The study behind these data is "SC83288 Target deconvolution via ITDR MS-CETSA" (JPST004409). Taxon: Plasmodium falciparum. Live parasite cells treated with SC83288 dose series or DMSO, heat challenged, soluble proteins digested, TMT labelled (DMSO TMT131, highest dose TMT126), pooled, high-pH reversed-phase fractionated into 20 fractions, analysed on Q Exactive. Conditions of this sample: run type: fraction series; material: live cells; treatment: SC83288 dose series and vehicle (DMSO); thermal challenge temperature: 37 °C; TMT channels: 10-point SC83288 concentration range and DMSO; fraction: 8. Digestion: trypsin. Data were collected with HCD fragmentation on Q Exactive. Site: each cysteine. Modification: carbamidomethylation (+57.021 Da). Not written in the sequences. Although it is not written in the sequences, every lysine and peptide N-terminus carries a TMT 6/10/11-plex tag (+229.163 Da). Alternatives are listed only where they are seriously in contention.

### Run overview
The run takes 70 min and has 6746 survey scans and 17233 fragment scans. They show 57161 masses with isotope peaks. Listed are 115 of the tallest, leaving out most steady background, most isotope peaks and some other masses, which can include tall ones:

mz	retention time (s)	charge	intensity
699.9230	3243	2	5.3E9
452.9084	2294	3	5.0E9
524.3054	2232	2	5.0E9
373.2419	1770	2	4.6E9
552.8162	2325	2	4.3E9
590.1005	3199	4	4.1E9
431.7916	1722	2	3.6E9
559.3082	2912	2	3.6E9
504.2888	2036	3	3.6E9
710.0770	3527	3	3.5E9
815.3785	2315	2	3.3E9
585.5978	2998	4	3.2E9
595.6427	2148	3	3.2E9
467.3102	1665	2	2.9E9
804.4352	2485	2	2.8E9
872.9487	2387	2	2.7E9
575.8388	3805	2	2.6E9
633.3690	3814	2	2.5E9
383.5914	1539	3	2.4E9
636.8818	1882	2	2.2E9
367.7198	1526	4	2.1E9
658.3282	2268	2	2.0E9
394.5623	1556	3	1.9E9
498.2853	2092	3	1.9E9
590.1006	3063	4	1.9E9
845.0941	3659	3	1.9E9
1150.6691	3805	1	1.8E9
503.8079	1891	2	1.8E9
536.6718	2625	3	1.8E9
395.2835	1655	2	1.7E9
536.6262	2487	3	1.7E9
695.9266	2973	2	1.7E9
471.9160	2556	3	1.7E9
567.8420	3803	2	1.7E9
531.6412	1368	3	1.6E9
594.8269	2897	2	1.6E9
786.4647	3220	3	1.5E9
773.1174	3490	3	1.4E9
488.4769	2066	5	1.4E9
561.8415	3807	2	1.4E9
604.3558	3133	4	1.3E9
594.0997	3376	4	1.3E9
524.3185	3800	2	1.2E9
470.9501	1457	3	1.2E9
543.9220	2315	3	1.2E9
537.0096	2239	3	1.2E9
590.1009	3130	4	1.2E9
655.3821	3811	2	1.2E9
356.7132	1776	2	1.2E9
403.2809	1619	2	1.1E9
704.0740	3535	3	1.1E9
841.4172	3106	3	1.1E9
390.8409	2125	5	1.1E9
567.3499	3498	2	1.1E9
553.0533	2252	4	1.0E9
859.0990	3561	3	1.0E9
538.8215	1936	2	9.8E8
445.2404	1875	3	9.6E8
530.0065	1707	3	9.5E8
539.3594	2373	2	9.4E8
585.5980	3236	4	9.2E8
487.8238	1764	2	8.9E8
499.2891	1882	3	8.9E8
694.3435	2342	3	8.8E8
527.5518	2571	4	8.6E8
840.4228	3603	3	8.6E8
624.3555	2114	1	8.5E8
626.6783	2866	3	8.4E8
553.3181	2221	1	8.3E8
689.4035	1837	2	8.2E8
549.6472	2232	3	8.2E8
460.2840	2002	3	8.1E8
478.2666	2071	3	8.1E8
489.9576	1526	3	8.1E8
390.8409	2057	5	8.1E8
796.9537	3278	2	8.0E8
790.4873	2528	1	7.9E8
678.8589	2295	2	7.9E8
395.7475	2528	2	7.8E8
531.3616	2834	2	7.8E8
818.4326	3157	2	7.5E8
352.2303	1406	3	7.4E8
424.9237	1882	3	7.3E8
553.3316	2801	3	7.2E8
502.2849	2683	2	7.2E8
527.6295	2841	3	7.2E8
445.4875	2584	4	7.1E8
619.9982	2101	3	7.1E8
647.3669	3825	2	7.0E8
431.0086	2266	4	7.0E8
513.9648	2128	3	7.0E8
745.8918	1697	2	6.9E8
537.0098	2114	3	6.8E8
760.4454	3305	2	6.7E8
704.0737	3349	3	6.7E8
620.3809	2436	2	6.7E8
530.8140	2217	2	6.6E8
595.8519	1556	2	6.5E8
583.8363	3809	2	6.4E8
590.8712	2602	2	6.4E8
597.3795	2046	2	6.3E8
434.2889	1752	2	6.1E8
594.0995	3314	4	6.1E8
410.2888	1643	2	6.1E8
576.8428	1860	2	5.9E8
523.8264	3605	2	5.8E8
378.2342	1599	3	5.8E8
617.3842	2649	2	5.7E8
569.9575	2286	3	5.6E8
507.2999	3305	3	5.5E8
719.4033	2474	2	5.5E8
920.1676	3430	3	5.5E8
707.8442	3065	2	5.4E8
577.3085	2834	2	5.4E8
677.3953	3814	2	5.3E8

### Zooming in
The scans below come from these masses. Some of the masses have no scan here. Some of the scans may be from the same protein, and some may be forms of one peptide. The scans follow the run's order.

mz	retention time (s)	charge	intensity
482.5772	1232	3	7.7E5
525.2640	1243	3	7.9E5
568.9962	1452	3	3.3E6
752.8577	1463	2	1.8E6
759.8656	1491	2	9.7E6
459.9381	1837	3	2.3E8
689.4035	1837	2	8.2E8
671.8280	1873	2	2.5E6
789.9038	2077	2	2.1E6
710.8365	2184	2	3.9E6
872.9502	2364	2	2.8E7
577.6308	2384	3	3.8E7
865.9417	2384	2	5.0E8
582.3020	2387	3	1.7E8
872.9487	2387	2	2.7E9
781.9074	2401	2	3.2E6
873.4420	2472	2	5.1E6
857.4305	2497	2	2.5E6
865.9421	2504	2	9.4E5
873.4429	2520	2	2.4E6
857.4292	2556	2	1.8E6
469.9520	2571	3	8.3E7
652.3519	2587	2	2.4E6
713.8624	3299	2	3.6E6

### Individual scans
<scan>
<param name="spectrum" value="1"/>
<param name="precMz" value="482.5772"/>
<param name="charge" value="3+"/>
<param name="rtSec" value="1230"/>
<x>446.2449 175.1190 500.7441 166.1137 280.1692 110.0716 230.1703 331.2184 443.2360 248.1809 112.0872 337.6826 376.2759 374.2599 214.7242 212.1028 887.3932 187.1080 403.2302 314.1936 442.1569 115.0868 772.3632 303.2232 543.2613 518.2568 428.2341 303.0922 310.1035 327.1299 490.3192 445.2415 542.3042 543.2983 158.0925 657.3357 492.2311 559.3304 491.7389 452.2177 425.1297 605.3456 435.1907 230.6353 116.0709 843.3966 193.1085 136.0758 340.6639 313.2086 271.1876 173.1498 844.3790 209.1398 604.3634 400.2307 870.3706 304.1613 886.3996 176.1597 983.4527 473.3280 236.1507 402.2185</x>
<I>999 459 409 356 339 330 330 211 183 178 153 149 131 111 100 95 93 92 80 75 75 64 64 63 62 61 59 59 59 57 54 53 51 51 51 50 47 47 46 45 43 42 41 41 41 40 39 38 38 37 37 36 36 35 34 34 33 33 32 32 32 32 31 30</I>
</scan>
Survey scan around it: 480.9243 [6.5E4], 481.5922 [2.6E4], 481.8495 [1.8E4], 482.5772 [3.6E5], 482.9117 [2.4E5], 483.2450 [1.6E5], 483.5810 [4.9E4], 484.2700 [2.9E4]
Putative IDs:
* TDPNDDVERR (confidence 99%)
Source protein: Glycophorin-binding protein 130 (GBP130, Q8I6U8)
Explained peaks:
Imm-R-17 112.0872
y1-17 158.0925
y2^2 166.1137
y1 175.1190
internal-PN 212.1028
cleaved tag 230.1703
y3^2 230.6353
y4^2 280.1692
a1 303.2232
y2-18 313.2086
y2-17 314.1936
internal-DPN 327.1299
b1 331.2184
y5^2 337.6826
b2-18 428.2341
internal-DPND 442.1569
y3-17 443.2360
b2 446.2449
y7^2 452.2177
y8-18^2 491.7389
y8-17^2 492.2311
y8^2 500.7441
y4-17 542.3042
b3 543.2983
y4 559.3304
b4 657.3357
b5 772.3632
b6-17 870.3706
y7-17 886.3996
b6 887.3932
y8-17 983.4527

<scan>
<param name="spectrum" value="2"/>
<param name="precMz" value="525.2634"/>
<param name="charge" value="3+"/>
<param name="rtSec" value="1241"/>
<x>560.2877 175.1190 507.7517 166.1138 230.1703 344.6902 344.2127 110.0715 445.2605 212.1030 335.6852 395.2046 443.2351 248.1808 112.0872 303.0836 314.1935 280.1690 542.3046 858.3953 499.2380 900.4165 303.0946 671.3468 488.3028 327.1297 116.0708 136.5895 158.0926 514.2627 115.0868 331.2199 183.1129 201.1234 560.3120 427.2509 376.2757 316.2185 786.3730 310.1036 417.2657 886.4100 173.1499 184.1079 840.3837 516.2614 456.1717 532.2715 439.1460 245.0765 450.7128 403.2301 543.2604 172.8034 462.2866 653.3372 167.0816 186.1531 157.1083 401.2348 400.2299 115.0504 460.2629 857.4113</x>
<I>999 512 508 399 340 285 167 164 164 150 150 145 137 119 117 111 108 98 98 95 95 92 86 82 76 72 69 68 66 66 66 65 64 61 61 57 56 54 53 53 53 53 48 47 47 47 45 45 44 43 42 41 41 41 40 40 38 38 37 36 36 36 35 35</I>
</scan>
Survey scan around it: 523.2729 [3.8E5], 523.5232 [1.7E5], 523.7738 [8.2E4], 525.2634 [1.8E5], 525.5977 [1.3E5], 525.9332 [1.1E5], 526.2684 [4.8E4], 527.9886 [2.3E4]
Putative IDs:
* NTDPNDEVERR (confidence 99%)
Source protein: Glycophorin-binding protein 130 (GBP130, Q8I6U8)
Explained peaks:
Imm-R-17 112.0872
y1-18 157.1083
y1-17 158.0926
y2^2 166.1138
y1 175.1190
internal-PN-28 184.1079
internal-PN 212.1030
cleaved tag 230.1703
internal-DE 245.0765
y4^2 280.1690
y2-17 314.1935
a1 316.2185
internal-DPN 327.1297
y2 331.2199
y5-18^2 335.6852
b1 344.2127
y5^2 344.6902
a2 417.2657
b2-18 427.2509
y3-17 443.2351
b2 445.2605
y7-17^2 450.7128
internal-PNDE 456.1717
y3 460.2629
y8-17^2 499.2380
y8^2 507.7517
internal-EVER 514.2627
y4-17 542.3046
b3-17 543.2604
b3 560.2877
y5-17 671.3468
y6-17 786.3730
b6 886.4100
y7-17 900.4165

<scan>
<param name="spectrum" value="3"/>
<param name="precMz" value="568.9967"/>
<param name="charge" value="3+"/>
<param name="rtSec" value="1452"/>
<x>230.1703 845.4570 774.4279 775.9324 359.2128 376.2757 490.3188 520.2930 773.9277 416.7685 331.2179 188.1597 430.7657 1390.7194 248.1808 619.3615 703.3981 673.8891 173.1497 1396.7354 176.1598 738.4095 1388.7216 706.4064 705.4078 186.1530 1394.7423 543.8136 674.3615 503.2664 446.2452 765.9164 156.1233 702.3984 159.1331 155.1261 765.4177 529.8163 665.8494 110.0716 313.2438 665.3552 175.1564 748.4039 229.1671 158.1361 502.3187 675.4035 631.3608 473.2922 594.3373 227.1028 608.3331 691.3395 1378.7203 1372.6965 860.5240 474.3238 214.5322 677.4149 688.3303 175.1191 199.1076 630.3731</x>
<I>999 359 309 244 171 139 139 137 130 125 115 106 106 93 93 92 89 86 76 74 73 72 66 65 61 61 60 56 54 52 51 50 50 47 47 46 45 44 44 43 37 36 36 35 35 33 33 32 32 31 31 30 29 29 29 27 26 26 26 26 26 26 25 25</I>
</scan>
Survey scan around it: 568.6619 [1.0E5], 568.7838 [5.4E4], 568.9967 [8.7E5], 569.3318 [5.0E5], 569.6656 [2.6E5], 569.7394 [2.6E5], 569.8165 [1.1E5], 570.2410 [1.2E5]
Putative IDs:
* ESGKPEENK (confidence 99%)
Source protein: Glycophorin-binding protein 130 (GBP130, Q8I6U8)
Explained peaks:
cleaved tag 230.1703
a1 331.2179
b1 359.2128
y1 376.2757
b4^2 430.7657
b2 446.2452
y2-17 473.2922
y2 490.3188
internal-SGK 502.3187
b3 503.2664
b6^2 543.8136
b7^2 608.3331
y3 619.3615
y7^2 630.3731
b8^2 665.3552
y8^2 673.8891
y4 748.4039
y5 845.4570
b4 860.5240

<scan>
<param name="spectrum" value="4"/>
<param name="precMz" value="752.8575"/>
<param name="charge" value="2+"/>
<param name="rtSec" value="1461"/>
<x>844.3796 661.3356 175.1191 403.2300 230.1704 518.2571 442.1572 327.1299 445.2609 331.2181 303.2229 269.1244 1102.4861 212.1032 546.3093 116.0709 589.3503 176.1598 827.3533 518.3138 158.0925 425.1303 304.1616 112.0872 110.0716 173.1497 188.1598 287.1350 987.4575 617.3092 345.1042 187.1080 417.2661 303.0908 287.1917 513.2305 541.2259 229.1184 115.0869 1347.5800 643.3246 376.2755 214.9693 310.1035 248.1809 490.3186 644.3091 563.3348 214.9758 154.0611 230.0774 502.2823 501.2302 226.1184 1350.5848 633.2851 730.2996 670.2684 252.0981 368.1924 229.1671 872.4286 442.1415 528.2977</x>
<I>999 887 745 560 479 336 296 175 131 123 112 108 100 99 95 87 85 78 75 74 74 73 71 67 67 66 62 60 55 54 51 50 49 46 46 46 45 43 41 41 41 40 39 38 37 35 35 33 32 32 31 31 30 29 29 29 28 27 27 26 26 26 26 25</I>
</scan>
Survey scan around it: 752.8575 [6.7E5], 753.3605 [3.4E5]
Putative IDs:
* TNTDPNDDVER (confidence 99%)
Source protein: Glycophorin-binding protein 130 (GBP130, Q8I6U8)
Explained peaks:
Imm-R-17 112.0872
y1-17 158.0925
y1 175.1191
internal-PN 212.1032
internal-VE 229.1184
internal-ND 230.0774
cleaved tag 230.1704
y2-17 287.1350
a1 303.2229
y2 304.1616
internal-DPN 327.1299
b1 331.2181
internal-NDD 345.1042
y3 403.2300
a2 417.2661
internal-DPND 442.1572
b2 445.2609
y4-17 501.2302
y4 518.2571
a3 518.3138
b3-18 528.2977
internal-PNDDV 541.2259
b3 546.3093
y5 633.2851
b4-18 643.3246
b4-17 644.3091
b4 661.3356
internal-PNDDVE 670.2684
y6-17 730.2996
y7-17 827.3533
y7 844.3796
b6 872.4286
b7 987.4575
b8 1102.4861

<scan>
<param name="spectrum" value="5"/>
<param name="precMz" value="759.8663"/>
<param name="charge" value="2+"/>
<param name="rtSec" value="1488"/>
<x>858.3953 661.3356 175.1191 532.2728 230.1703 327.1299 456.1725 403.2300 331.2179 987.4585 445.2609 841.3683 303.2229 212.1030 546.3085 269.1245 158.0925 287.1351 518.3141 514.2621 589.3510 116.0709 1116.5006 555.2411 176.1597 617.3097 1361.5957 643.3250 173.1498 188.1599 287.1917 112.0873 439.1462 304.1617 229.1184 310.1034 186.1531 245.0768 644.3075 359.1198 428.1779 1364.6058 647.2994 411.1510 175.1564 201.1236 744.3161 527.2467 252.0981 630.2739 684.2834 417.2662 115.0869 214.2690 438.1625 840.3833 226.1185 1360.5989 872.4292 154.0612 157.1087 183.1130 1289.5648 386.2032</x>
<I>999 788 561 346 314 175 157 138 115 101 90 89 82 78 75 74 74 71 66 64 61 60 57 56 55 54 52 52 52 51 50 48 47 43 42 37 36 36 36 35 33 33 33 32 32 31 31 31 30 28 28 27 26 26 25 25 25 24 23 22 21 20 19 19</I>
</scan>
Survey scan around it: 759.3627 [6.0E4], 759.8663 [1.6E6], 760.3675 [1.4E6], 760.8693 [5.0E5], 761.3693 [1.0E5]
Putative IDs:
* TNTDPNDEVER (confidence 99%)
Source protein: Glycophorin-binding protein 130 (GBP130, Q8I6U8)
Explained peaks:
Imm-R-17 112.0873
y1-18 157.1087
y1-17 158.0925
y1 175.1191
internal-EV-28 201.1236
internal-PN 212.1030
internal-EV 229.1184
cleaved tag 230.1703
internal-DE 245.0768
y2-17 287.1351
a1 303.2229
y2 304.1617
internal-DPN 327.1299
b1 331.2179
internal-NDE 359.1198
y3-17 386.2032
y3 403.2300
a2 417.2662
internal-NTDP 428.1779
b2 445.2609
internal-PNDE 456.1725
y4-18 514.2621
a3 518.3141
y4 532.2728
b3 546.3085
internal-PNDEV 555.2411
y5-17 630.2739
b4-18 643.3250
b4-17 644.3075
y5 647.2994
b4 661.3356
internal-PNDEVE 684.2834
y6-17 744.3161
y7-18 840.3833
y7-17 841.3683
y7 858.3953
b6 872.4292
b7 987.4585
b8 1116.5006

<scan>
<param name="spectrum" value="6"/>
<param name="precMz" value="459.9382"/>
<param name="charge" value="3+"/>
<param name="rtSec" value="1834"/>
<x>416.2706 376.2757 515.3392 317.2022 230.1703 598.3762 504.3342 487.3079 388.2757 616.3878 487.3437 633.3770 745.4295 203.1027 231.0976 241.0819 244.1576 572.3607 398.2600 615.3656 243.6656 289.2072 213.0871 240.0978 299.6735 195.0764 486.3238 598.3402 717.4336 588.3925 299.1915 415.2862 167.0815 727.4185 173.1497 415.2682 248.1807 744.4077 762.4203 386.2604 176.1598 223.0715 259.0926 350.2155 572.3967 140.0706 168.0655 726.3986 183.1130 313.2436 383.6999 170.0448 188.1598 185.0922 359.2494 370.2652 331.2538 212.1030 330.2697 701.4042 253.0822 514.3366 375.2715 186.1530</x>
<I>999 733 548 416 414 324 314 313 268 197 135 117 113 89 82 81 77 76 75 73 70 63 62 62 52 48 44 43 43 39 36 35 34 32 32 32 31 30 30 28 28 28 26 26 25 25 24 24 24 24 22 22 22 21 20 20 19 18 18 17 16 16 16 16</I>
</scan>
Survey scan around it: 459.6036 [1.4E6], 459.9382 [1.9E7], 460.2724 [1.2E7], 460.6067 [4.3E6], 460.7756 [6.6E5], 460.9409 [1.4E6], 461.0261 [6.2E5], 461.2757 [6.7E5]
Putative IDs:
* SVVTEEQK (confidence 99%)
Source protein: Glycophorin-binding protein 130 (GBP130, Q8I6U8)
Explained peaks:
internal-TE-28 203.1027
internal-TE-18 213.0871
cleaved tag 230.1703
internal-TE 231.0976
internal-EE-18 241.0819
y2-17^2 244.1576
internal-EE 259.0926
a1 289.2072
b1 317.2022
y1-17 359.2494
y1 376.2757
a2 388.2757
b2-18 398.2600
b2 416.2706
y2-18 486.3238
y2-17 487.3079
a3 487.3437
y2 504.3342
b3 515.3392
a4 588.3925
b4-18 598.3762
y3-18 615.3656
b4 616.3878
y3 633.3770
a5 717.4336
b5-18 727.4185
y4-18 744.4077
b5 745.4295
y4 762.4203

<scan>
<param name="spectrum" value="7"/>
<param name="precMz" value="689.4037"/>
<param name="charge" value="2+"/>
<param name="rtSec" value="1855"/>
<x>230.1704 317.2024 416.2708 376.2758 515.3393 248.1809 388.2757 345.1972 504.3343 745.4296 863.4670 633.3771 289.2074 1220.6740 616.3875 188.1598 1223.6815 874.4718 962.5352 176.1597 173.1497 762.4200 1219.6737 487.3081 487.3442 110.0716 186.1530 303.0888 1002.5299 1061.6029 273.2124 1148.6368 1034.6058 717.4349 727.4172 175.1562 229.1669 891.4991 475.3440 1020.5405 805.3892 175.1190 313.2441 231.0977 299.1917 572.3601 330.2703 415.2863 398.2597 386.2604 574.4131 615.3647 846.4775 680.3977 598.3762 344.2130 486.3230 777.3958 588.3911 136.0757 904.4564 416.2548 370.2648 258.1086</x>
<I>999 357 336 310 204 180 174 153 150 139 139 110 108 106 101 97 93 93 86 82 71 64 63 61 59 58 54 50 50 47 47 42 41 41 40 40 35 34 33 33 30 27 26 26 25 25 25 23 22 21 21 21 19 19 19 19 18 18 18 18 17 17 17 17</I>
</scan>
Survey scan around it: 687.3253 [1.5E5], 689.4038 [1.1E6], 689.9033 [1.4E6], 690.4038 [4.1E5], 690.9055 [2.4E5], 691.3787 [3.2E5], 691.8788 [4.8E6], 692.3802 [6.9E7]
Same neutral mass as scan 6, at another charge and at about the same time. The peaks in common include that scan's b2, b3, b4, b5, y1, y2, y3 and y4.
Putative IDs:
* SVVTEEQK (confidence 99%)
Source protein: Glycophorin-binding protein 130 (GBP130, Q8I6U8)
Explained peaks:
cleaved tag 230.1704
internal-TE 231.0977
internal-EQ 258.1086
a1 289.2074
b1 317.2024
y1 376.2758
a2 388.2757
b2-18 398.2597
b2 416.2708
y2-18 486.3230
y2-17 487.3081
a3 487.3442
y2 504.3343
b3 515.3393
a4 588.3911
b4-18 598.3762
y3-18 615.3647
b4 616.3875
y3 633.3771
prec-18^2 680.3977
a5 717.4349
b5-18 727.4172
b5 745.4296
y4 762.4200
a6 846.4775
y5 863.4670
b6 874.4718
y6 962.5352
b7 1002.5299
y7 1061.6029

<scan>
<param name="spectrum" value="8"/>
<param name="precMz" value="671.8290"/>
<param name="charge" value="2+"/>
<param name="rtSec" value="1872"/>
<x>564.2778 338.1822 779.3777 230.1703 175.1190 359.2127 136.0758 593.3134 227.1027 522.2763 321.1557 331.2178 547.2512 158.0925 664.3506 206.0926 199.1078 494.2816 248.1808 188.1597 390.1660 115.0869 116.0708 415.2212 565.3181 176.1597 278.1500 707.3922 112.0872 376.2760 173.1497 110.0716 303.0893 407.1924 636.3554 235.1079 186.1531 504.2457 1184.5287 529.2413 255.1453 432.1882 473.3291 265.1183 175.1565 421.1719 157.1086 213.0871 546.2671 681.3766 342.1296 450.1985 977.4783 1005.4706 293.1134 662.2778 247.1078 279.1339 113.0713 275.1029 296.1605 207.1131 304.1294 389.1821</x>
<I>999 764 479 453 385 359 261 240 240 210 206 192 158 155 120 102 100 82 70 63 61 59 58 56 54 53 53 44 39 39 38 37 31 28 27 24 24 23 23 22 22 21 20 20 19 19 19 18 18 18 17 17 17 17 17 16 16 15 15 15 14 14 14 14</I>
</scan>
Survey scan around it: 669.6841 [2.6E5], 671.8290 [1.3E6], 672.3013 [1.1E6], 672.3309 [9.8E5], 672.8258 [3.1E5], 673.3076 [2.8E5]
Putative IDs:
* EYAADPEYR (confidence 99%)
Source protein: Glycophorin-binding protein 130 (GBP130, Q8I6U8)
Explained peaks:
Imm-R-17 112.0872
Imm-Y 136.0758
y1-18 157.1086
y1-17 158.0925
y1 175.1190
internal-PE-28 199.1078
internal-YA-28 207.1131
internal-DP 213.0871
internal-PE 227.1027
cleaved tag 230.1703
internal-YA 235.1079
internal-EY-28 265.1183
internal-EY-18 275.1029
internal-EY 293.1134
y2-17 321.1557
a1 331.2178
y2 338.1822
internal-DPE 342.1296
b1 359.2127
internal-PEY 390.1660
internal-YAAD 421.1719
y3-17 450.1985
a2 494.2816
b2 522.2763
y4-18 546.2671
y4-17 547.2512
y4 564.2778
a3 565.3181
b3 593.3134
a4 636.3554
y5-17 662.2778
b4 664.3506
b5 779.3777
a7 977.4783
b7 1005.4706

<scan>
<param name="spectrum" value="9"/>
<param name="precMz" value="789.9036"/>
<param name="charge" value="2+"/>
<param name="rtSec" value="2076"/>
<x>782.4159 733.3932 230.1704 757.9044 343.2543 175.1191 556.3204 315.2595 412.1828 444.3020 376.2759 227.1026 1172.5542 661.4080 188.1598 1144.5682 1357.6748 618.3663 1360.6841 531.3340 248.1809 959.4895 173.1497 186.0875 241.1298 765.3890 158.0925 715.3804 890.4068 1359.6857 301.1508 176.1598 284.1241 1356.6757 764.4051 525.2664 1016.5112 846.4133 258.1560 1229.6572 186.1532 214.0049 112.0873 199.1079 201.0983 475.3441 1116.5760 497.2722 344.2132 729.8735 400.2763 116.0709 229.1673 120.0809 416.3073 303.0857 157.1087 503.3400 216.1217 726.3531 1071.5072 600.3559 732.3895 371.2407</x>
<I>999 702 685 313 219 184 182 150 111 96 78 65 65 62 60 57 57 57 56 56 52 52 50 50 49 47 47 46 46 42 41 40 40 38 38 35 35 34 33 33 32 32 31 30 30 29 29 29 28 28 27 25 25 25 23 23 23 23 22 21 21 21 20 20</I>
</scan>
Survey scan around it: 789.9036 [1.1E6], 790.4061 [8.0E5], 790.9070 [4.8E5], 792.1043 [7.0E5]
Putative IDs:
* LTSSDPEGQIM(ox)R (confidence 99%)
Source protein: Glycophorin-binding protein 130 (GBP130, Q8I6U8)
Explained peaks:
Imm-R-17 112.0873
y1-18 157.1087
y1-17 158.0925
y1 175.1191
cleaved tag 230.1704
y2-64 258.1560
internal-PEG 284.1241
a1 315.2595
b1 343.2543
y3-64 371.2407
internal-PEGQ 412.1828
a2 416.3073
b2 444.3020
a3 503.3400
internal-PEGQI 525.2664
b3 531.3340
y5-64 556.3204
b4-18 600.3559
b4 618.3663
b5-18 715.3804
b5 733.3932
prec-64^2 757.9044
y7-64 782.4159
y7 846.4133
b7 959.4895
b8 1016.5112
y10-64 1071.5072
a9 1116.5760
b9 1144.5682
y11-64 1172.5542

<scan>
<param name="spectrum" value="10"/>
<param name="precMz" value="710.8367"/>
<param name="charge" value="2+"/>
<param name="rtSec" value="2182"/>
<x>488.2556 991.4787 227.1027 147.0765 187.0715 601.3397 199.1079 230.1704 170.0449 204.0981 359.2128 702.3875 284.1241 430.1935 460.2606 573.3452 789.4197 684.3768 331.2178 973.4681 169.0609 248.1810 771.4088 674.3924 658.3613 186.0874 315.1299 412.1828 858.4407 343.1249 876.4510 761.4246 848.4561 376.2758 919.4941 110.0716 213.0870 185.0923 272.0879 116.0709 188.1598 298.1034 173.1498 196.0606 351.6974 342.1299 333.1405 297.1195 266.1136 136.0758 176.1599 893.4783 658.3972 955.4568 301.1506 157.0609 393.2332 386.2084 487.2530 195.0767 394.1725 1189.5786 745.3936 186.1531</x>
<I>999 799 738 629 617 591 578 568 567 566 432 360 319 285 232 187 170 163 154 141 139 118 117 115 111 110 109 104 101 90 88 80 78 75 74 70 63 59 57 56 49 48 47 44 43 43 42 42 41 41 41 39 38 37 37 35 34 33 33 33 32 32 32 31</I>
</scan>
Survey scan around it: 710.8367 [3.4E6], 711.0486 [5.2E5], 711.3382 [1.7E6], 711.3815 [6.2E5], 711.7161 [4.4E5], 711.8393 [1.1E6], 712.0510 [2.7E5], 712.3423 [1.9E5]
Putative IDs:
* EELTSSDPEGQ (confidence 99%)
Source protein: Glycophorin-binding protein 130 (GBP130, Q8I6U8)
Explained peaks:
y1 147.0765
internal-DP-28 185.0923
y2-18 186.0874
y2-17 187.0715
internal-PE-28 199.1079
y2 204.0981
internal-DP 213.0870
internal-PE 227.1027
cleaved tag 230.1704
internal-PEG-18 266.1136
internal-PEG 284.1241
y3-18 315.1299
a1 331.2178
y3 333.1405
internal-DPE 342.1299
b1 359.2128
y4-18 412.1828
y4 430.1935
a2 460.2606
b2 488.2556
a3 573.3452
b3 601.3397
a4 674.3924
b4-18 684.3768
b4 702.3875
a5 761.4246
b5-18 771.4088
b5 789.4197
a6 848.4561
b6-18 858.4407
b6 876.4510
b7-18 973.4681
b7 991.4787

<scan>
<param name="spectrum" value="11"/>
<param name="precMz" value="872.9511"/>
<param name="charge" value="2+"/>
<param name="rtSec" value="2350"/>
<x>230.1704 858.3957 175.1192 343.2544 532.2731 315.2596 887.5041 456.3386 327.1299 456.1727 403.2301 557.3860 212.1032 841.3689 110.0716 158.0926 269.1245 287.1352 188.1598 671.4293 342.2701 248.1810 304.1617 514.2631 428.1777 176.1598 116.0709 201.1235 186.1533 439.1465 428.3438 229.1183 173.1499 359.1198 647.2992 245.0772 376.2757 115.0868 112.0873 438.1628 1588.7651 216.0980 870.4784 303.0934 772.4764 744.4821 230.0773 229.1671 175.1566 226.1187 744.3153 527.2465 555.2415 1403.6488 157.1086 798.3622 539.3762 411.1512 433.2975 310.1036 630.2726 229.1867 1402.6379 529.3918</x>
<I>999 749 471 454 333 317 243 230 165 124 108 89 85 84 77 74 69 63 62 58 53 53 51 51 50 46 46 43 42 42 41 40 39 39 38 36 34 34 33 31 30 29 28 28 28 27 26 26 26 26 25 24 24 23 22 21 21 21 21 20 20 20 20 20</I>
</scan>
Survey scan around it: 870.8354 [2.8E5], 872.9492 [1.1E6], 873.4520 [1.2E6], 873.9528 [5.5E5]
Against scan 5, this peptide measures about 226.17 Da heavier. Shared peaks include that scan's y1, y2, y3, y4, y5 and y7. Moved by the same mass: that scan's b1 to 557.3860 (b3 here), b2 to 671.4293 (b4 here), b3 to 772.4764 (b5 here), b4 to 887.5041 (b6 here).
Putative IDs:
* ILTNTDPNDEVER (confidence 99%)
Source protein: Glycophorin-binding protein 130 (GBP130, Q8I6U8)
Explained peaks:
Imm-R-17 112.0873
y1-18 157.1086
y1-17 158.0926
y1 175.1192
internal-EV-28 201.1235
internal-PN 212.1032
internal-TN 216.0980
internal-EV 229.1183
internal-ND 230.0773
cleaved tag 230.1704
internal-DE 245.0772
y2-17 287.1352
y2 304.1617
a1 315.2596
internal-DPN 327.1299
b1 343.2544
internal-NDE 359.1198
y3 403.2301
internal-NTDP 428.1777
a2 428.3438
internal-PNDE 456.1727
b2 456.3386
y4-18 514.2631
a3 529.3918
y4 532.2731
b3-18 539.3762
internal-PNDEV 555.2415
b3 557.3860
y5-17 630.2726
y5 647.2992
b4 671.4293
y6-17 744.3153
a5 744.4821
b5 772.4764
y7-17 841.3689
y7 858.3957
b6-17 870.4784
b6 887.5041
y12 1402.6379
y12 isotope 1403.6488

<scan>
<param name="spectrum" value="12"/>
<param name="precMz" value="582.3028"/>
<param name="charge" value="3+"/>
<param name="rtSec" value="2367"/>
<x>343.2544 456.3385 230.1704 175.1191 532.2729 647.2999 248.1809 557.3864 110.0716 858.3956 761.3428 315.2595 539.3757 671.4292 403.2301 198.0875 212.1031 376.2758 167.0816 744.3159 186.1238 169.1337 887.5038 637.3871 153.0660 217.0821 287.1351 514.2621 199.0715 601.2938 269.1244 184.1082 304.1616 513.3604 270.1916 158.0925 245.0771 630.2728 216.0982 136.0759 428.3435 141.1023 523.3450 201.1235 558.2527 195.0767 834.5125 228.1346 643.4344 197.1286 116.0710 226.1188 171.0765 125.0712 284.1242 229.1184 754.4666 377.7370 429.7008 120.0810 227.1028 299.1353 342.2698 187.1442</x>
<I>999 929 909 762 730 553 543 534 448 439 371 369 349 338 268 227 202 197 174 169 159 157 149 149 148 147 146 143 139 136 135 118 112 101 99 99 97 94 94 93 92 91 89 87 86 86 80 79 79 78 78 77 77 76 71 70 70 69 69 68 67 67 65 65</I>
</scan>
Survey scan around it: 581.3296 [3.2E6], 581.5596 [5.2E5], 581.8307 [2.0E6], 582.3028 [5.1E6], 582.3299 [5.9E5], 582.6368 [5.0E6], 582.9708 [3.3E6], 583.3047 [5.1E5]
Same neutral mass as scan 11, at another charge and at about the same time. Shared peaks include scan 11's b4, b6, y1, y2, y3, y4, y5 and y7.
Putative IDs:
* ILTNTDPNDEVER (confidence 99%)
Source protein: Glycophorin-binding protein 130 (GBP130, Q8I6U8)
Explained peaks:
y1-17 158.0925
y1 175.1191
internal-PN-28 184.1082
internal-TN-18 198.0875
internal-TD-18 199.0715
internal-EV-28 201.1235
internal-PN 212.1031
internal-TN 216.0982
internal-TD 217.0821
internal-EV 229.1184
cleaved tag 230.1704
internal-DE 245.0771
y2-17 287.1351
y2 304.1616
a1 315.2595
b1 343.2544
y3 403.2301
a2 428.3435
y7^2 429.7008
b2 456.3385
y4-18 514.2621
y4 532.2729
b3-18 539.3757
b3 557.3864
y5-17 630.2728
a4 643.4344
y5 647.2999
b4 671.4292
y6-17 744.3159
b5-18 754.4666
y6 761.3428
y7 858.3956
b6 887.5038

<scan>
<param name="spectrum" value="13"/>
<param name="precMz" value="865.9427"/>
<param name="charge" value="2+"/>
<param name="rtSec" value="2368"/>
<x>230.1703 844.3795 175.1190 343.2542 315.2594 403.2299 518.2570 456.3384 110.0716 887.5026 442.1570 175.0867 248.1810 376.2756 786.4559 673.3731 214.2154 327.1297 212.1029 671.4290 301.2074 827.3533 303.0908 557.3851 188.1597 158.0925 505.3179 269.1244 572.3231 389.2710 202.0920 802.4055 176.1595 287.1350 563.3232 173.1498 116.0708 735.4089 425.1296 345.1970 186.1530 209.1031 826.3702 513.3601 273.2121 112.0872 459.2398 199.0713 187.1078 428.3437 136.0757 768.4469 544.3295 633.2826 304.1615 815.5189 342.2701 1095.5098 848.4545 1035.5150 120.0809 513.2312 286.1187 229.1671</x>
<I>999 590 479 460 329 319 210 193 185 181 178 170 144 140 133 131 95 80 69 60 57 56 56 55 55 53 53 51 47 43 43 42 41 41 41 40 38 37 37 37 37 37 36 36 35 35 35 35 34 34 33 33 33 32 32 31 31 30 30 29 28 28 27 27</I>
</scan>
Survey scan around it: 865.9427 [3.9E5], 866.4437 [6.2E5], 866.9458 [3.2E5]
Compared with scan 4, the neutral mass is about 226.17 Da heavier. Shared peaks include that scan's y1, y2, y3, y4, y5 and y7. Moved by the same mass: that scan's b1 to 557.3851 (b3 here), b2 to 671.4290 (b4 here), b4 to 887.5026 (b6 here).
Putative IDs:
* ILTNTDPNDDVER (confidence 99%)
Source protein: Glycophorin-binding protein 130 (GBP130, Q8I6U8)
Explained peaks:
Imm-R-17 112.0872
y1-17 158.0925
y1 175.1190
internal-PN 212.1029
cleaved tag 230.1703
y2-17 287.1350
y2 304.1615
a1 315.2594
internal-DPN 327.1297
b1 343.2542
y3 403.2299
a2 428.3437
internal-DPND 442.1570
b2 456.3384
y4 518.2570
b3 557.3851
y5 633.2826
b4 671.4290
y7-18 826.3702
y7-17 827.3533
y7 844.3795
b6 887.5026

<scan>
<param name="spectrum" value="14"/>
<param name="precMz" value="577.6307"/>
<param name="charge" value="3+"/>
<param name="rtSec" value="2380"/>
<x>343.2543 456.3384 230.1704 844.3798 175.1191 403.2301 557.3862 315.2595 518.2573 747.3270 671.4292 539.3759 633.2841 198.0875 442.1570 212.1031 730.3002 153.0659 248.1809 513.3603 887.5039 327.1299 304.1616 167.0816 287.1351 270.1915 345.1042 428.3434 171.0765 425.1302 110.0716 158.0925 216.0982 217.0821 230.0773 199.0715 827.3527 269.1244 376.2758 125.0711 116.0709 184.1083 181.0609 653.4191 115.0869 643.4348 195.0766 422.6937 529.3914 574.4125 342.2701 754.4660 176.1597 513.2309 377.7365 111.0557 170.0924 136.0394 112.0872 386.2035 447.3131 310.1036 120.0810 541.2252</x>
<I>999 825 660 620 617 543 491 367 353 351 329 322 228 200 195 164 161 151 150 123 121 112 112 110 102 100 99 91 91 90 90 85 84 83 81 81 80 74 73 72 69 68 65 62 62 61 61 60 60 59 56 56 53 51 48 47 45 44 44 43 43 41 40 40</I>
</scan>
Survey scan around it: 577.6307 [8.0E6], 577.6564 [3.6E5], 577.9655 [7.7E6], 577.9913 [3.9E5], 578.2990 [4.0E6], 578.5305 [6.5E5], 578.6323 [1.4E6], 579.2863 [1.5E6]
The same neutral mass as scan 13, in a different charge state and at about the same time. The peaks in common include that scan's b4, b6, y1, y2, y3, y4, y5 and y7.
Putative IDs:
* ILTNTDPNDDVER (confidence 99%)
Source protein: Glycophorin-binding protein 130 (GBP130, Q8I6U8)
Explained peaks:
Imm-R-17 112.0872
y1-17 158.0925
y1 175.1191
internal-PN-28 184.1083
internal-TN-18 198.0875
internal-TD-18 199.0715
internal-PN 212.1031
internal-TN 216.0982
internal-TD 217.0821
internal-ND 230.0773
cleaved tag 230.1704
y2-17 287.1351
y2 304.1616
a1 315.2595
internal-DPN 327.1299
b1 343.2543
internal-NDD 345.1042
y3-17 386.2035
y3 403.2301
y7^2 422.6937
a2 428.3434
internal-DPND 442.1570
b2 456.3384
y4 518.2573
a3 529.3914
b3-18 539.3759
internal-PNDDV 541.2252
b3 557.3862
y5 633.2841
a4 643.4348
b4-18 653.4191
b4 671.4292
y6-17 730.3002
y6 747.3270
b5-18 754.4660
y7-17 827.3527
y7 844.3798
b6 887.5039

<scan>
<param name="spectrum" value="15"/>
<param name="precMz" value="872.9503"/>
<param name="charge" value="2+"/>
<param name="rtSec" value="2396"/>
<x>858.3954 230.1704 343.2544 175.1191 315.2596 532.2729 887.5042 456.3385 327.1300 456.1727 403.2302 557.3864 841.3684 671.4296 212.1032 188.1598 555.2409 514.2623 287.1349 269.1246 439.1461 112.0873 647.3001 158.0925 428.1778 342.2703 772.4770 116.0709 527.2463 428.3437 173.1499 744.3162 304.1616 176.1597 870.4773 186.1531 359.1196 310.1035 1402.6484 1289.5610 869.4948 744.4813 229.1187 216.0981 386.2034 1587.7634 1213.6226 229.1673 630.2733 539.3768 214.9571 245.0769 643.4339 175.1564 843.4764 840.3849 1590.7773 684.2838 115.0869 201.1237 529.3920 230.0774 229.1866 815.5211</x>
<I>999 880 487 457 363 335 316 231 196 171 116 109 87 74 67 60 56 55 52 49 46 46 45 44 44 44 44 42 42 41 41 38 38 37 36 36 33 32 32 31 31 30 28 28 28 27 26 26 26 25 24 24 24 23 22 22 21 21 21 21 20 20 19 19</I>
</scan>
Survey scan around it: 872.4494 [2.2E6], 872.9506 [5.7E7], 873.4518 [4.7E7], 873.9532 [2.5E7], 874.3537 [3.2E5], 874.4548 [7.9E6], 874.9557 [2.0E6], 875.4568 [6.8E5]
The same neutral mass as scan 12, in a different charge state and at about the same time. Shared peaks include that scan's b4, b6, y1, y2, y3, y4, y5 and y7.
Putative IDs:
* ILTNTDPNDEVER (confidence 99%)
Source protein: Glycophorin-binding protein 130 (GBP130, Q8I6U8)
Explained peaks:
Imm-R-17 112.0873
y1-17 158.0925
y1 175.1191
internal-EV-28 201.1237
internal-PN 212.1032
internal-TN 216.0981
internal-EV 229.1187
internal-ND 230.0774
cleaved tag 230.1704
internal-DE 245.0769
y2-17 287.1349
y2 304.1616
a1 315.2596
internal-DPN 327.1300
b1 343.2544
internal-NDE 359.1196
y3-17 386.2034
y3 403.2302
internal-NTDP 428.1778
a2 428.3437
internal-PNDE 456.1727
b2 456.3385
y4-18 514.2623
a3 529.3920
y4 532.2729
b3-18 539.3768
internal-PNDEV 555.2409
b3 557.3864
y5-17 630.2733
a4 643.4339
y5 647.3001
b4 671.4296
internal-PNDEVE 684.2838
y6-17 744.3162
a5 744.4813
b5 772.4770
y7-18 840.3849
y7-17 841.3684
y7 858.3954
b6-18 869.4948
b6-17 870.4773
b6 887.5042
b9 1213.6226
y11 1289.5610
y12 1402.6484

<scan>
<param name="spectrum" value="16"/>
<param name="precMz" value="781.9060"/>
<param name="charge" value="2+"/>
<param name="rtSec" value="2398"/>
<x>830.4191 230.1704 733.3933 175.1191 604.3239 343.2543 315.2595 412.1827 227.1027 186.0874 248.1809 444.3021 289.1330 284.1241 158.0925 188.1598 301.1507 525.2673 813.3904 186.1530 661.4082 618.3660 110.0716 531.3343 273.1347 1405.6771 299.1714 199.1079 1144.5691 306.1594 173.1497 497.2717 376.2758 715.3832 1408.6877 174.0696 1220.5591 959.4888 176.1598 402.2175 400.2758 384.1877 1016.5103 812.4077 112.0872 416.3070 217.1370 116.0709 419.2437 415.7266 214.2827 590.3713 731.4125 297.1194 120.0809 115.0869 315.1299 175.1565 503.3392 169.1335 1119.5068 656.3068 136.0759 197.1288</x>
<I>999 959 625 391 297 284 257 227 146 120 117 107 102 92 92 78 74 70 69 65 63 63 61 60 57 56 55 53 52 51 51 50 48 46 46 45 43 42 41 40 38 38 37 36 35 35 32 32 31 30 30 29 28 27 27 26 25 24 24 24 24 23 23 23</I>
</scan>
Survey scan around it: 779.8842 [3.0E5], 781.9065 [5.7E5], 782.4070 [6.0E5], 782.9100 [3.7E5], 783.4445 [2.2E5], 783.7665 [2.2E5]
Relative to scan 9, the neutral mass is about 16.00 Da lighter. Shared peaks include that scan's b2, b3, b4, b5, b7, b8, b9 and y1. Moved by the same mass: that scan's y7 to 830.4191.
Putative IDs:
* LTSSDPEGQIMR (confidence 99%)
Source protein: Glycophorin-binding protein 130 (GBP130, Q8I6U8)
Explained peaks:
Imm-R-17 112.0872
y1-17 158.0925
y1 175.1191
internal-GQ 186.0874
internal-PE-28 199.1079
internal-PE 227.1027
cleaved tag 230.1704
internal-PEG 284.1241
y2-17 289.1330
internal-EGQ-18 297.1194
internal-GQI 299.1714
y2 306.1594
internal-EGQ 315.1299
a1 315.2595
b1 343.2543
y3-17 402.2175
internal-PEGQ 412.1827
a2 416.3070
y3 419.2437
b2 444.3021
a3 503.3392
internal-PEGQI 525.2673
b3 531.3343
a4 590.3713
y5 604.3239
b4 618.3660
internal-PEGQIM 656.3068
b5-18 715.3832
b5 733.3933
y7-18 812.4077
y7-17 813.3904
y7 830.4191
b7 959.4888
b8 1016.5103
y10 1119.5068
b9 1144.5691
y11 1220.5591

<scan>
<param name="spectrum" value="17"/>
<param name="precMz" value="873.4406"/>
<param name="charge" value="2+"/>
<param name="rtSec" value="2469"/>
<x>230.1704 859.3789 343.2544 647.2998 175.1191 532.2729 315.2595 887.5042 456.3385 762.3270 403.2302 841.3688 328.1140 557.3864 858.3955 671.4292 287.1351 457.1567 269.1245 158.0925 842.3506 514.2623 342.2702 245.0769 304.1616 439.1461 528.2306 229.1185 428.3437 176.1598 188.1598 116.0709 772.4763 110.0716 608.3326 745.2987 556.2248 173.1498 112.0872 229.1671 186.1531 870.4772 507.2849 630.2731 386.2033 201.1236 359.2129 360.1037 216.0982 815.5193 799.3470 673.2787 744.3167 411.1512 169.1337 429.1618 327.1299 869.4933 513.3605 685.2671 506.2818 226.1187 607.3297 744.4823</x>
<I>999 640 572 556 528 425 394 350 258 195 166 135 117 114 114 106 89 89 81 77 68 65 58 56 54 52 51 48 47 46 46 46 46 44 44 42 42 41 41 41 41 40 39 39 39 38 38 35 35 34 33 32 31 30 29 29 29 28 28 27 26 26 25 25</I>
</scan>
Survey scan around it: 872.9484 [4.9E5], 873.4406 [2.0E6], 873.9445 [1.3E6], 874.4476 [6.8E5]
Relative to scan 11, this peptide measures about 0.98 Da heavier. Recurring here: that scan's b4, b5, b6, y1, y2, y3, y4 and y5. Shifted by that mass: scan 11's y7 to 859.3789.
Putative IDs:
* ILTNTDPN(deam)DEVER (confidence 99%)
Source protein: Glycophorin-binding protein 130 (GBP130, Q8I6U8)
Explained peaks:
Imm-R-17 112.0872
y1-17 158.0925
y1 175.1191
internal-EV-28 201.1236
internal-TN 216.0982
internal-EV 229.1185
cleaved tag 230.1704
internal-DE 245.0769
y2-17 287.1351
y2 304.1616
a1 315.2595
internal-DPN(deam) 328.1140
b1 343.2544
internal-N(deam)DE 360.1037
y3-17 386.2033
y3 403.2302
a2 428.3437
internal-TDPN(deam) 429.1618
b2 456.3385
internal-PN(deam)DE 457.1567
y4-18 514.2623
y4 532.2729
internal-PN(deam)DEV 556.2248
b3 557.3864
y5-17 630.2731
y5 647.2998
b4 671.4292
internal-PN(deam)DEVE 685.2671
y6-18 744.3167
a5 744.4823
y6-17 745.2987
y6 762.3270
b5 772.4763
y7-18 841.3688
y7-17 842.3506
y7 859.3789
b6-18 869.4933
b6-17 870.4772
b6 887.5042

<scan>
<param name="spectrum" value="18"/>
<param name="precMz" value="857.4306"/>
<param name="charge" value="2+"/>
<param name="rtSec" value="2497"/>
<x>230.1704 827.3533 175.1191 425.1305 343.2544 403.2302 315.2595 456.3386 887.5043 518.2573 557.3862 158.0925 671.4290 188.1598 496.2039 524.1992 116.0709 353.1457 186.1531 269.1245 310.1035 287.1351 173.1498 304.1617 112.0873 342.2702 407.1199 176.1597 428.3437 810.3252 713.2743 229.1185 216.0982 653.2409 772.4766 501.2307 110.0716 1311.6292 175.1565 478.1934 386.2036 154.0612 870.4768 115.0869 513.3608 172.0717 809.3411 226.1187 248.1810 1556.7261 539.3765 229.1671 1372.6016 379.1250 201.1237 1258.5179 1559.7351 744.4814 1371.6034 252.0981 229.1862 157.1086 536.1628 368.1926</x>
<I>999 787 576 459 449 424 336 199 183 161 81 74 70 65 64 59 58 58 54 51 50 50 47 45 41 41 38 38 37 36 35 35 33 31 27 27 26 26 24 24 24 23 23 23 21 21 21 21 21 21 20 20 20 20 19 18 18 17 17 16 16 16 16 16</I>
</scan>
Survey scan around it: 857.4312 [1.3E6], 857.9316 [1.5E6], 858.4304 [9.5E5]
Compared with scan 14, this peptide measures about 17.02 Da lighter. Shared peaks include that scan's b2, b3, b4, b6, y1, y2, y3 and y4. Shifted by that mass: that scan's y7 to 827.3533.
Putative IDs:
* ILTNTDPN(-nh3)DDVER (confidence 75%)
* anything else (confidence 25%)
Source protein: Glycophorin-binding protein 130 (GBP130, Q8I6U8), if the peptide is right
Explained peaks:
Imm-R-17 112.0873
y1-18 157.1086
y1-17 158.0925
y1 175.1191
internal-VE-28 201.1237
internal-TN 216.0982
internal-VE 229.1185
cleaved tag 230.1704
y2-17 287.1351
y2 304.1617
internal-DPN(-nh3) 310.1035
a1 315.2595
b1 343.2544
y3-17 386.2036
y3 403.2302
internal-DPN(-nh3)D 425.1305
a2 428.3437
b2 456.3386
y4-17 501.2307
y4 518.2573
internal-PN(-nh3)DDV 524.1992
b3-18 539.3765
b3 557.3862
internal-PN(-nh3)DDVE 653.2409
b4 671.4290
y6-17 713.2743
a5 744.4814
b5 772.4766
y7-18 809.3411
y7-17 810.3252
y7 827.3533
b6-17 870.4768
b6 887.5043
y11 1258.5179
b10 1311.6292
y12 1371.6034
y12 isotope 1372.6016

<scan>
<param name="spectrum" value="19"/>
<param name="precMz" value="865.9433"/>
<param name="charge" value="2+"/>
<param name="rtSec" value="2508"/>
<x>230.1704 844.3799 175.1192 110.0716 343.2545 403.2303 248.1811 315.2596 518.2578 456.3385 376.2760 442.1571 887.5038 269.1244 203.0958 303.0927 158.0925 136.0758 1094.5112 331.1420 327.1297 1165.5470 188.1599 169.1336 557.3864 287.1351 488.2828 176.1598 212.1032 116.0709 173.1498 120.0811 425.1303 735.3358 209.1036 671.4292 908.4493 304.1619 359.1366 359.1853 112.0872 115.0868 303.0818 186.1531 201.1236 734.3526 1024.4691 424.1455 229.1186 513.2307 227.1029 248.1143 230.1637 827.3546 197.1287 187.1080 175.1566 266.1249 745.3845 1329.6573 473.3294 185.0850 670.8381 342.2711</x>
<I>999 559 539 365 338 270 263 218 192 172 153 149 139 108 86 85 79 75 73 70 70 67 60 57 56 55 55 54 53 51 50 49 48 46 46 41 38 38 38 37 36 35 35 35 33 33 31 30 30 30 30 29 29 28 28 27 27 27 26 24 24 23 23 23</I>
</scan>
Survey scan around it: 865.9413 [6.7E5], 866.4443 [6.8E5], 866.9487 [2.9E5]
The same precursor as scan 13, but 2 min later. Shared peaks include scan 13's b3, b4, b6, y1, y2, y3, y4 and y7.
Putative IDs:
* ILTNTDPNDDVER (confidence 99%)
Source protein: Glycophorin-binding protein 130 (GBP130, Q8I6U8)
Explained peaks:
Imm-R-17 112.0872
y1-17 158.0925
y1 175.1192
internal-VE-28 201.1236
internal-PN 212.1032
internal-VE 229.1186
cleaved tag 230.1704
y2-17 287.1351
y2 304.1619
a1 315.2596
internal-DPN 327.1297
b1 343.2545
y3 403.2303
internal-DPND 442.1571
b2 456.3385
y4 518.2578
b3 557.3864
b4 671.4292
y7-17 827.3546
y7 844.3799
b6 887.5038

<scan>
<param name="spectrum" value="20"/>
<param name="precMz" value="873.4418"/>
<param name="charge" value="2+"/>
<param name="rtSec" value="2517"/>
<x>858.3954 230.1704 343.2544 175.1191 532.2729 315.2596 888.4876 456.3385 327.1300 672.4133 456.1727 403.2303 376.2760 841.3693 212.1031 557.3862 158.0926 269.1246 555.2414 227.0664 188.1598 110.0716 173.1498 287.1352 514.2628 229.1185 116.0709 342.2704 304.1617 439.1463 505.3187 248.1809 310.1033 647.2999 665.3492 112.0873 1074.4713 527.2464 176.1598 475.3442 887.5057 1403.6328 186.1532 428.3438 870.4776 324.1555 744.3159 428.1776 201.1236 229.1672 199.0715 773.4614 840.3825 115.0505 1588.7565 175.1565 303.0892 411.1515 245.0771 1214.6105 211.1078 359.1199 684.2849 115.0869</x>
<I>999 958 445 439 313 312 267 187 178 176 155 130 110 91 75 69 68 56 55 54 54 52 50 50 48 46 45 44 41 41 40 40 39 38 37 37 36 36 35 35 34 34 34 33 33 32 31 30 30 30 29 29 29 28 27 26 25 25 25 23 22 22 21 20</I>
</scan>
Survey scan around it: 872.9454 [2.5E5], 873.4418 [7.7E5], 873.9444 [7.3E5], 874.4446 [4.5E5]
The same precursor as scan 17. A modification may sit on another residue here, which would move the fragments between the two sites. Recurring here: scan 17's b1, b2, b3, y1, y2, y3, y4 and y5.
Putative IDs:
* ILTN(deam)TDPNDEVER (confidence 99%)
Source protein: Glycophorin-binding protein 130 (GBP130, Q8I6U8)
Explained peaks:
Imm-R-17 112.0873
y1-17 158.0926
y1 175.1191
internal-EV-28 201.1236
internal-EV-18 211.1078
internal-PN 212.1031
internal-DE-18 227.0664
internal-EV 229.1185
cleaved tag 230.1704
internal-DE 245.0771
y2-17 287.1352
y2 304.1617
a1 315.2596
internal-DPN 327.1300
b1 343.2544
internal-NDE 359.1199
y3 403.2303
internal-TDPN 428.1776
a2 428.3438
internal-PNDE 456.1727
b2 456.3385
y4-18 514.2628
y4 532.2729
internal-PNDEV 555.2414
b3 557.3862
y5 647.2999
b4 672.4133
internal-PNDEVE 684.2849
y6-17 744.3159
b5 773.4614
y7-18 840.3825
y7-17 841.3693
y7 858.3954
b6-18 870.4776
b6 888.4876
y9 1074.4713
b9 1214.6105
y12 1403.6328

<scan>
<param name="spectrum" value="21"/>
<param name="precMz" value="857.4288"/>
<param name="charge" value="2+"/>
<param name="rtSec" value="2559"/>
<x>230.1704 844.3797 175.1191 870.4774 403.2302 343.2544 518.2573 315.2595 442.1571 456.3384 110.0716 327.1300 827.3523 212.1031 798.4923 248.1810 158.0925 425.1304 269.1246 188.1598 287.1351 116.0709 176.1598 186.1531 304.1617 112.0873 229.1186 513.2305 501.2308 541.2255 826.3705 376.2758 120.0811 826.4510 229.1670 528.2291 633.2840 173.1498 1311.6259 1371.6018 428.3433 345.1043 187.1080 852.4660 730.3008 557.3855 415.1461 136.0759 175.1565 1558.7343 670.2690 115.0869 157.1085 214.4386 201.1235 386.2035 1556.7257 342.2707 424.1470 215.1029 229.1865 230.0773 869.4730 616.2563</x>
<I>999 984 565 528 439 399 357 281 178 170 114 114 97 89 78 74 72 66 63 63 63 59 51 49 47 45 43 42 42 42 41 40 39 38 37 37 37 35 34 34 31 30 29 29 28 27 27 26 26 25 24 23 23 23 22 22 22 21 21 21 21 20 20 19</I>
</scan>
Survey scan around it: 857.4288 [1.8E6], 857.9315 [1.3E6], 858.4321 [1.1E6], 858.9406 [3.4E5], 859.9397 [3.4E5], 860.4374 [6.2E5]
Compared with scan 14, this peptide measures about 17.03 Da lighter. Shared peaks include that scan's b2, b3, y1, y2, y3, y4, y5 and y7. Shifted by that mass: that scan's b6 to 870.4774.
Putative IDs:
* ILTN(-nh3)TDPNDDVER (confidence 70%)
* anything else (confidence 30%)
Source protein: Glycophorin-binding protein 130 (GBP130, Q8I6U8), if the peptide is right
Explained peaks:
Imm-R-17 112.0873
y1-18 157.1085
y1-17 158.0925
y1 175.1191
internal-DV-28 187.1080
internal-VE-28 201.1235
internal-PN 212.1031
internal-DV 215.1029
internal-VE 229.1186
internal-ND 230.0773
cleaved tag 230.1704
y2-17 287.1351
y2 304.1617
a1 315.2595
internal-DPN 327.1300
b1 343.2544
internal-NDD 345.1043
y3-17 386.2035
y3 403.2302
internal-TN(-nh3)TD 415.1461
a2 428.3433
internal-DPND 442.1571
b2 456.3384
y4-17 501.2308
y4 518.2573
internal-PNDDV 541.2255
b3 557.3855
y5-17 616.2563
y5 633.2840
internal-PNDDVE 670.2690
y6-17 730.3008
y7-18 826.3705
y7-17 827.3523
y7 844.3797
b6-18 852.4660
b6 870.4774
b10 1311.6259
y12 1371.6018

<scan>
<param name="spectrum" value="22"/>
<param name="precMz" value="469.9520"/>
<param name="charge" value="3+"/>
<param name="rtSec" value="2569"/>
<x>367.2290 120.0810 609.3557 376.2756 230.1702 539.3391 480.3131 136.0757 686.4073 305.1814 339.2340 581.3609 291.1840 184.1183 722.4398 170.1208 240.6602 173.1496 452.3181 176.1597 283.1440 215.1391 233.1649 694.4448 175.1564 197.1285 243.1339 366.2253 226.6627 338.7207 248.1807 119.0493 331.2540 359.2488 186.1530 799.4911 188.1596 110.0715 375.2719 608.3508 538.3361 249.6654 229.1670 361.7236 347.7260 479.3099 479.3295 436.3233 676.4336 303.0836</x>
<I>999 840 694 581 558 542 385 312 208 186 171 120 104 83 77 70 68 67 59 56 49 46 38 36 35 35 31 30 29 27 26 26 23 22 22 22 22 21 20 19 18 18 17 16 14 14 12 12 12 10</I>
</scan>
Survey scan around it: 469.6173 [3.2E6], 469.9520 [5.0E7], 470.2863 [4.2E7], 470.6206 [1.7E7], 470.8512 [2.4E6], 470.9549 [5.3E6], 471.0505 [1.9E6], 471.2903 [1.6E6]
Putative IDs:
* HLEIFYK (confidence 98%)
Source protein: Glycophorin-binding protein 130 (GBP130, Q8I6U8)
Explained peaks:
Imm-H 110.0715
Imm-F 120.0810
Imm-Y 136.0757
b1^2 184.1183
internal-LE-28 215.1391
cleaved tag 230.1702
b2^2 240.6602
internal-LE 243.1339
b3^2 305.1814
a1 339.2340
y1-17 359.2488
b4^2 361.7236
b1 367.2290
y1 376.2756
a2 452.3181
b2 480.3131
y2 539.3391
a3 581.3609
b3 609.3557
y3 686.4073
a4 694.4448
b4 722.4398
y4 799.4911

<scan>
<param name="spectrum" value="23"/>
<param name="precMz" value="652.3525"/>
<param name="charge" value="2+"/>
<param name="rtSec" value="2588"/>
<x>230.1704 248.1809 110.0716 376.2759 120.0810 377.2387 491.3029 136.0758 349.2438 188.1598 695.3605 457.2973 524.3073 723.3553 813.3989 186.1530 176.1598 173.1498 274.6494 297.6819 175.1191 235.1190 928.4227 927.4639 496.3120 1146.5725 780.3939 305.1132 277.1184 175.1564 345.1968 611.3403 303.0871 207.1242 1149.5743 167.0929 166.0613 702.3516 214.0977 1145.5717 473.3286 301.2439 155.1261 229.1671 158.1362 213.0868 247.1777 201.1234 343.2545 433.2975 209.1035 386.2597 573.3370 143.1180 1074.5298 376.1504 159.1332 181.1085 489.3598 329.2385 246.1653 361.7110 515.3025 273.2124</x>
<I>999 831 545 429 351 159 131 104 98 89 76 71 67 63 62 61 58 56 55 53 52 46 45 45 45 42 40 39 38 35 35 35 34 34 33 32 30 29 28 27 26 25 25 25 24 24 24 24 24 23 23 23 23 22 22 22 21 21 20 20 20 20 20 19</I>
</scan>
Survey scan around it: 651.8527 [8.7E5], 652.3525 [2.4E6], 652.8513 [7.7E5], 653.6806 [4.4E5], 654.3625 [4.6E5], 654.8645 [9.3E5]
Putative IDs:
* FFSSDDK (confidence 65%)
* anything else (confidence 35%)
Source protein: J domain-containing protein (PF3D7_1142100, Q8IHU4), if the peptide is right
Explained peaks:
Imm-F 120.0810
cleaved tag 230.1704
a1 349.2438
y1 376.2759
b1 377.2387
y2 491.3029
a2 496.3120
b2 524.3073
b3 611.3403
y5 780.3939
b5 813.3989
y6 927.4639
b6 928.4227

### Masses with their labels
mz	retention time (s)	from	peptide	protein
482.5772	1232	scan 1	TDPNDDVERR	GBP130
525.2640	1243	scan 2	NTDPNDEVERR	GBP130
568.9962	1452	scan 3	ESGKPEENK	GBP130
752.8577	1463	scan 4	TNTDPNDDVER	GBP130
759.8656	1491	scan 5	TNTDPNDEVER	GBP130
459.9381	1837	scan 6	SVVTEEQK	GBP130
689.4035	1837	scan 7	SVVTEEQK	GBP130
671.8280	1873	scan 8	EYAADPEYR	GBP130
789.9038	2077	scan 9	LTSSDPEGQIM(ox)R	GBP130
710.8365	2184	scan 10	EELTSSDPEGQ	GBP130
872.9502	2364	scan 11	ILTNTDPNDEVER	GBP130
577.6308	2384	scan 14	ILTNTDPNDDVER	GBP130
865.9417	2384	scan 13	ILTNTDPNDDVER	GBP130
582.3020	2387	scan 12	ILTNTDPNDEVER	GBP130
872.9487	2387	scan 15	ILTNTDPNDEVER	GBP130
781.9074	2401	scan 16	LTSSDPEGQIMR	GBP130
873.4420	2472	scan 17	ILTNTDPN(deam)DEVER	GBP130
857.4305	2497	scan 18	ILTNTDPN(-nh3)DDVER (uncertain)	GBP130, if the peptide is right
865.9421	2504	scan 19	ILTNTDPNDDVER	GBP130
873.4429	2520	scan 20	ILTN(deam)TDPNDEVER	GBP130
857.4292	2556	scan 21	ILTN(-nh3)TDPNDDVER (uncertain)	GBP130, if the peptide is right
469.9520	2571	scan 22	HLEIFYK	GBP130
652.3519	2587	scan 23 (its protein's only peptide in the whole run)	FFSSDDK (uncertain)	J domain-containing protein (Q8IHU4), if the peptide is right (rests on one peptide)
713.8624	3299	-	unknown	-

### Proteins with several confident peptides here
- Scans 1, 2, 3, 4, 5, 6, 7, 8, 9, 10, 11, 12, 13, 14, 15, 16, 17, 19, 20 and 22: 12 peptides of Glycophorin-binding protein 130 (GBP130, Q8I6U8). These scans cover residues 125-132, 177-185, 238-246, 248-268, 305-318, 425-436 and 623-633 of its 824 residues. Scans 18 and 21 may belong here too.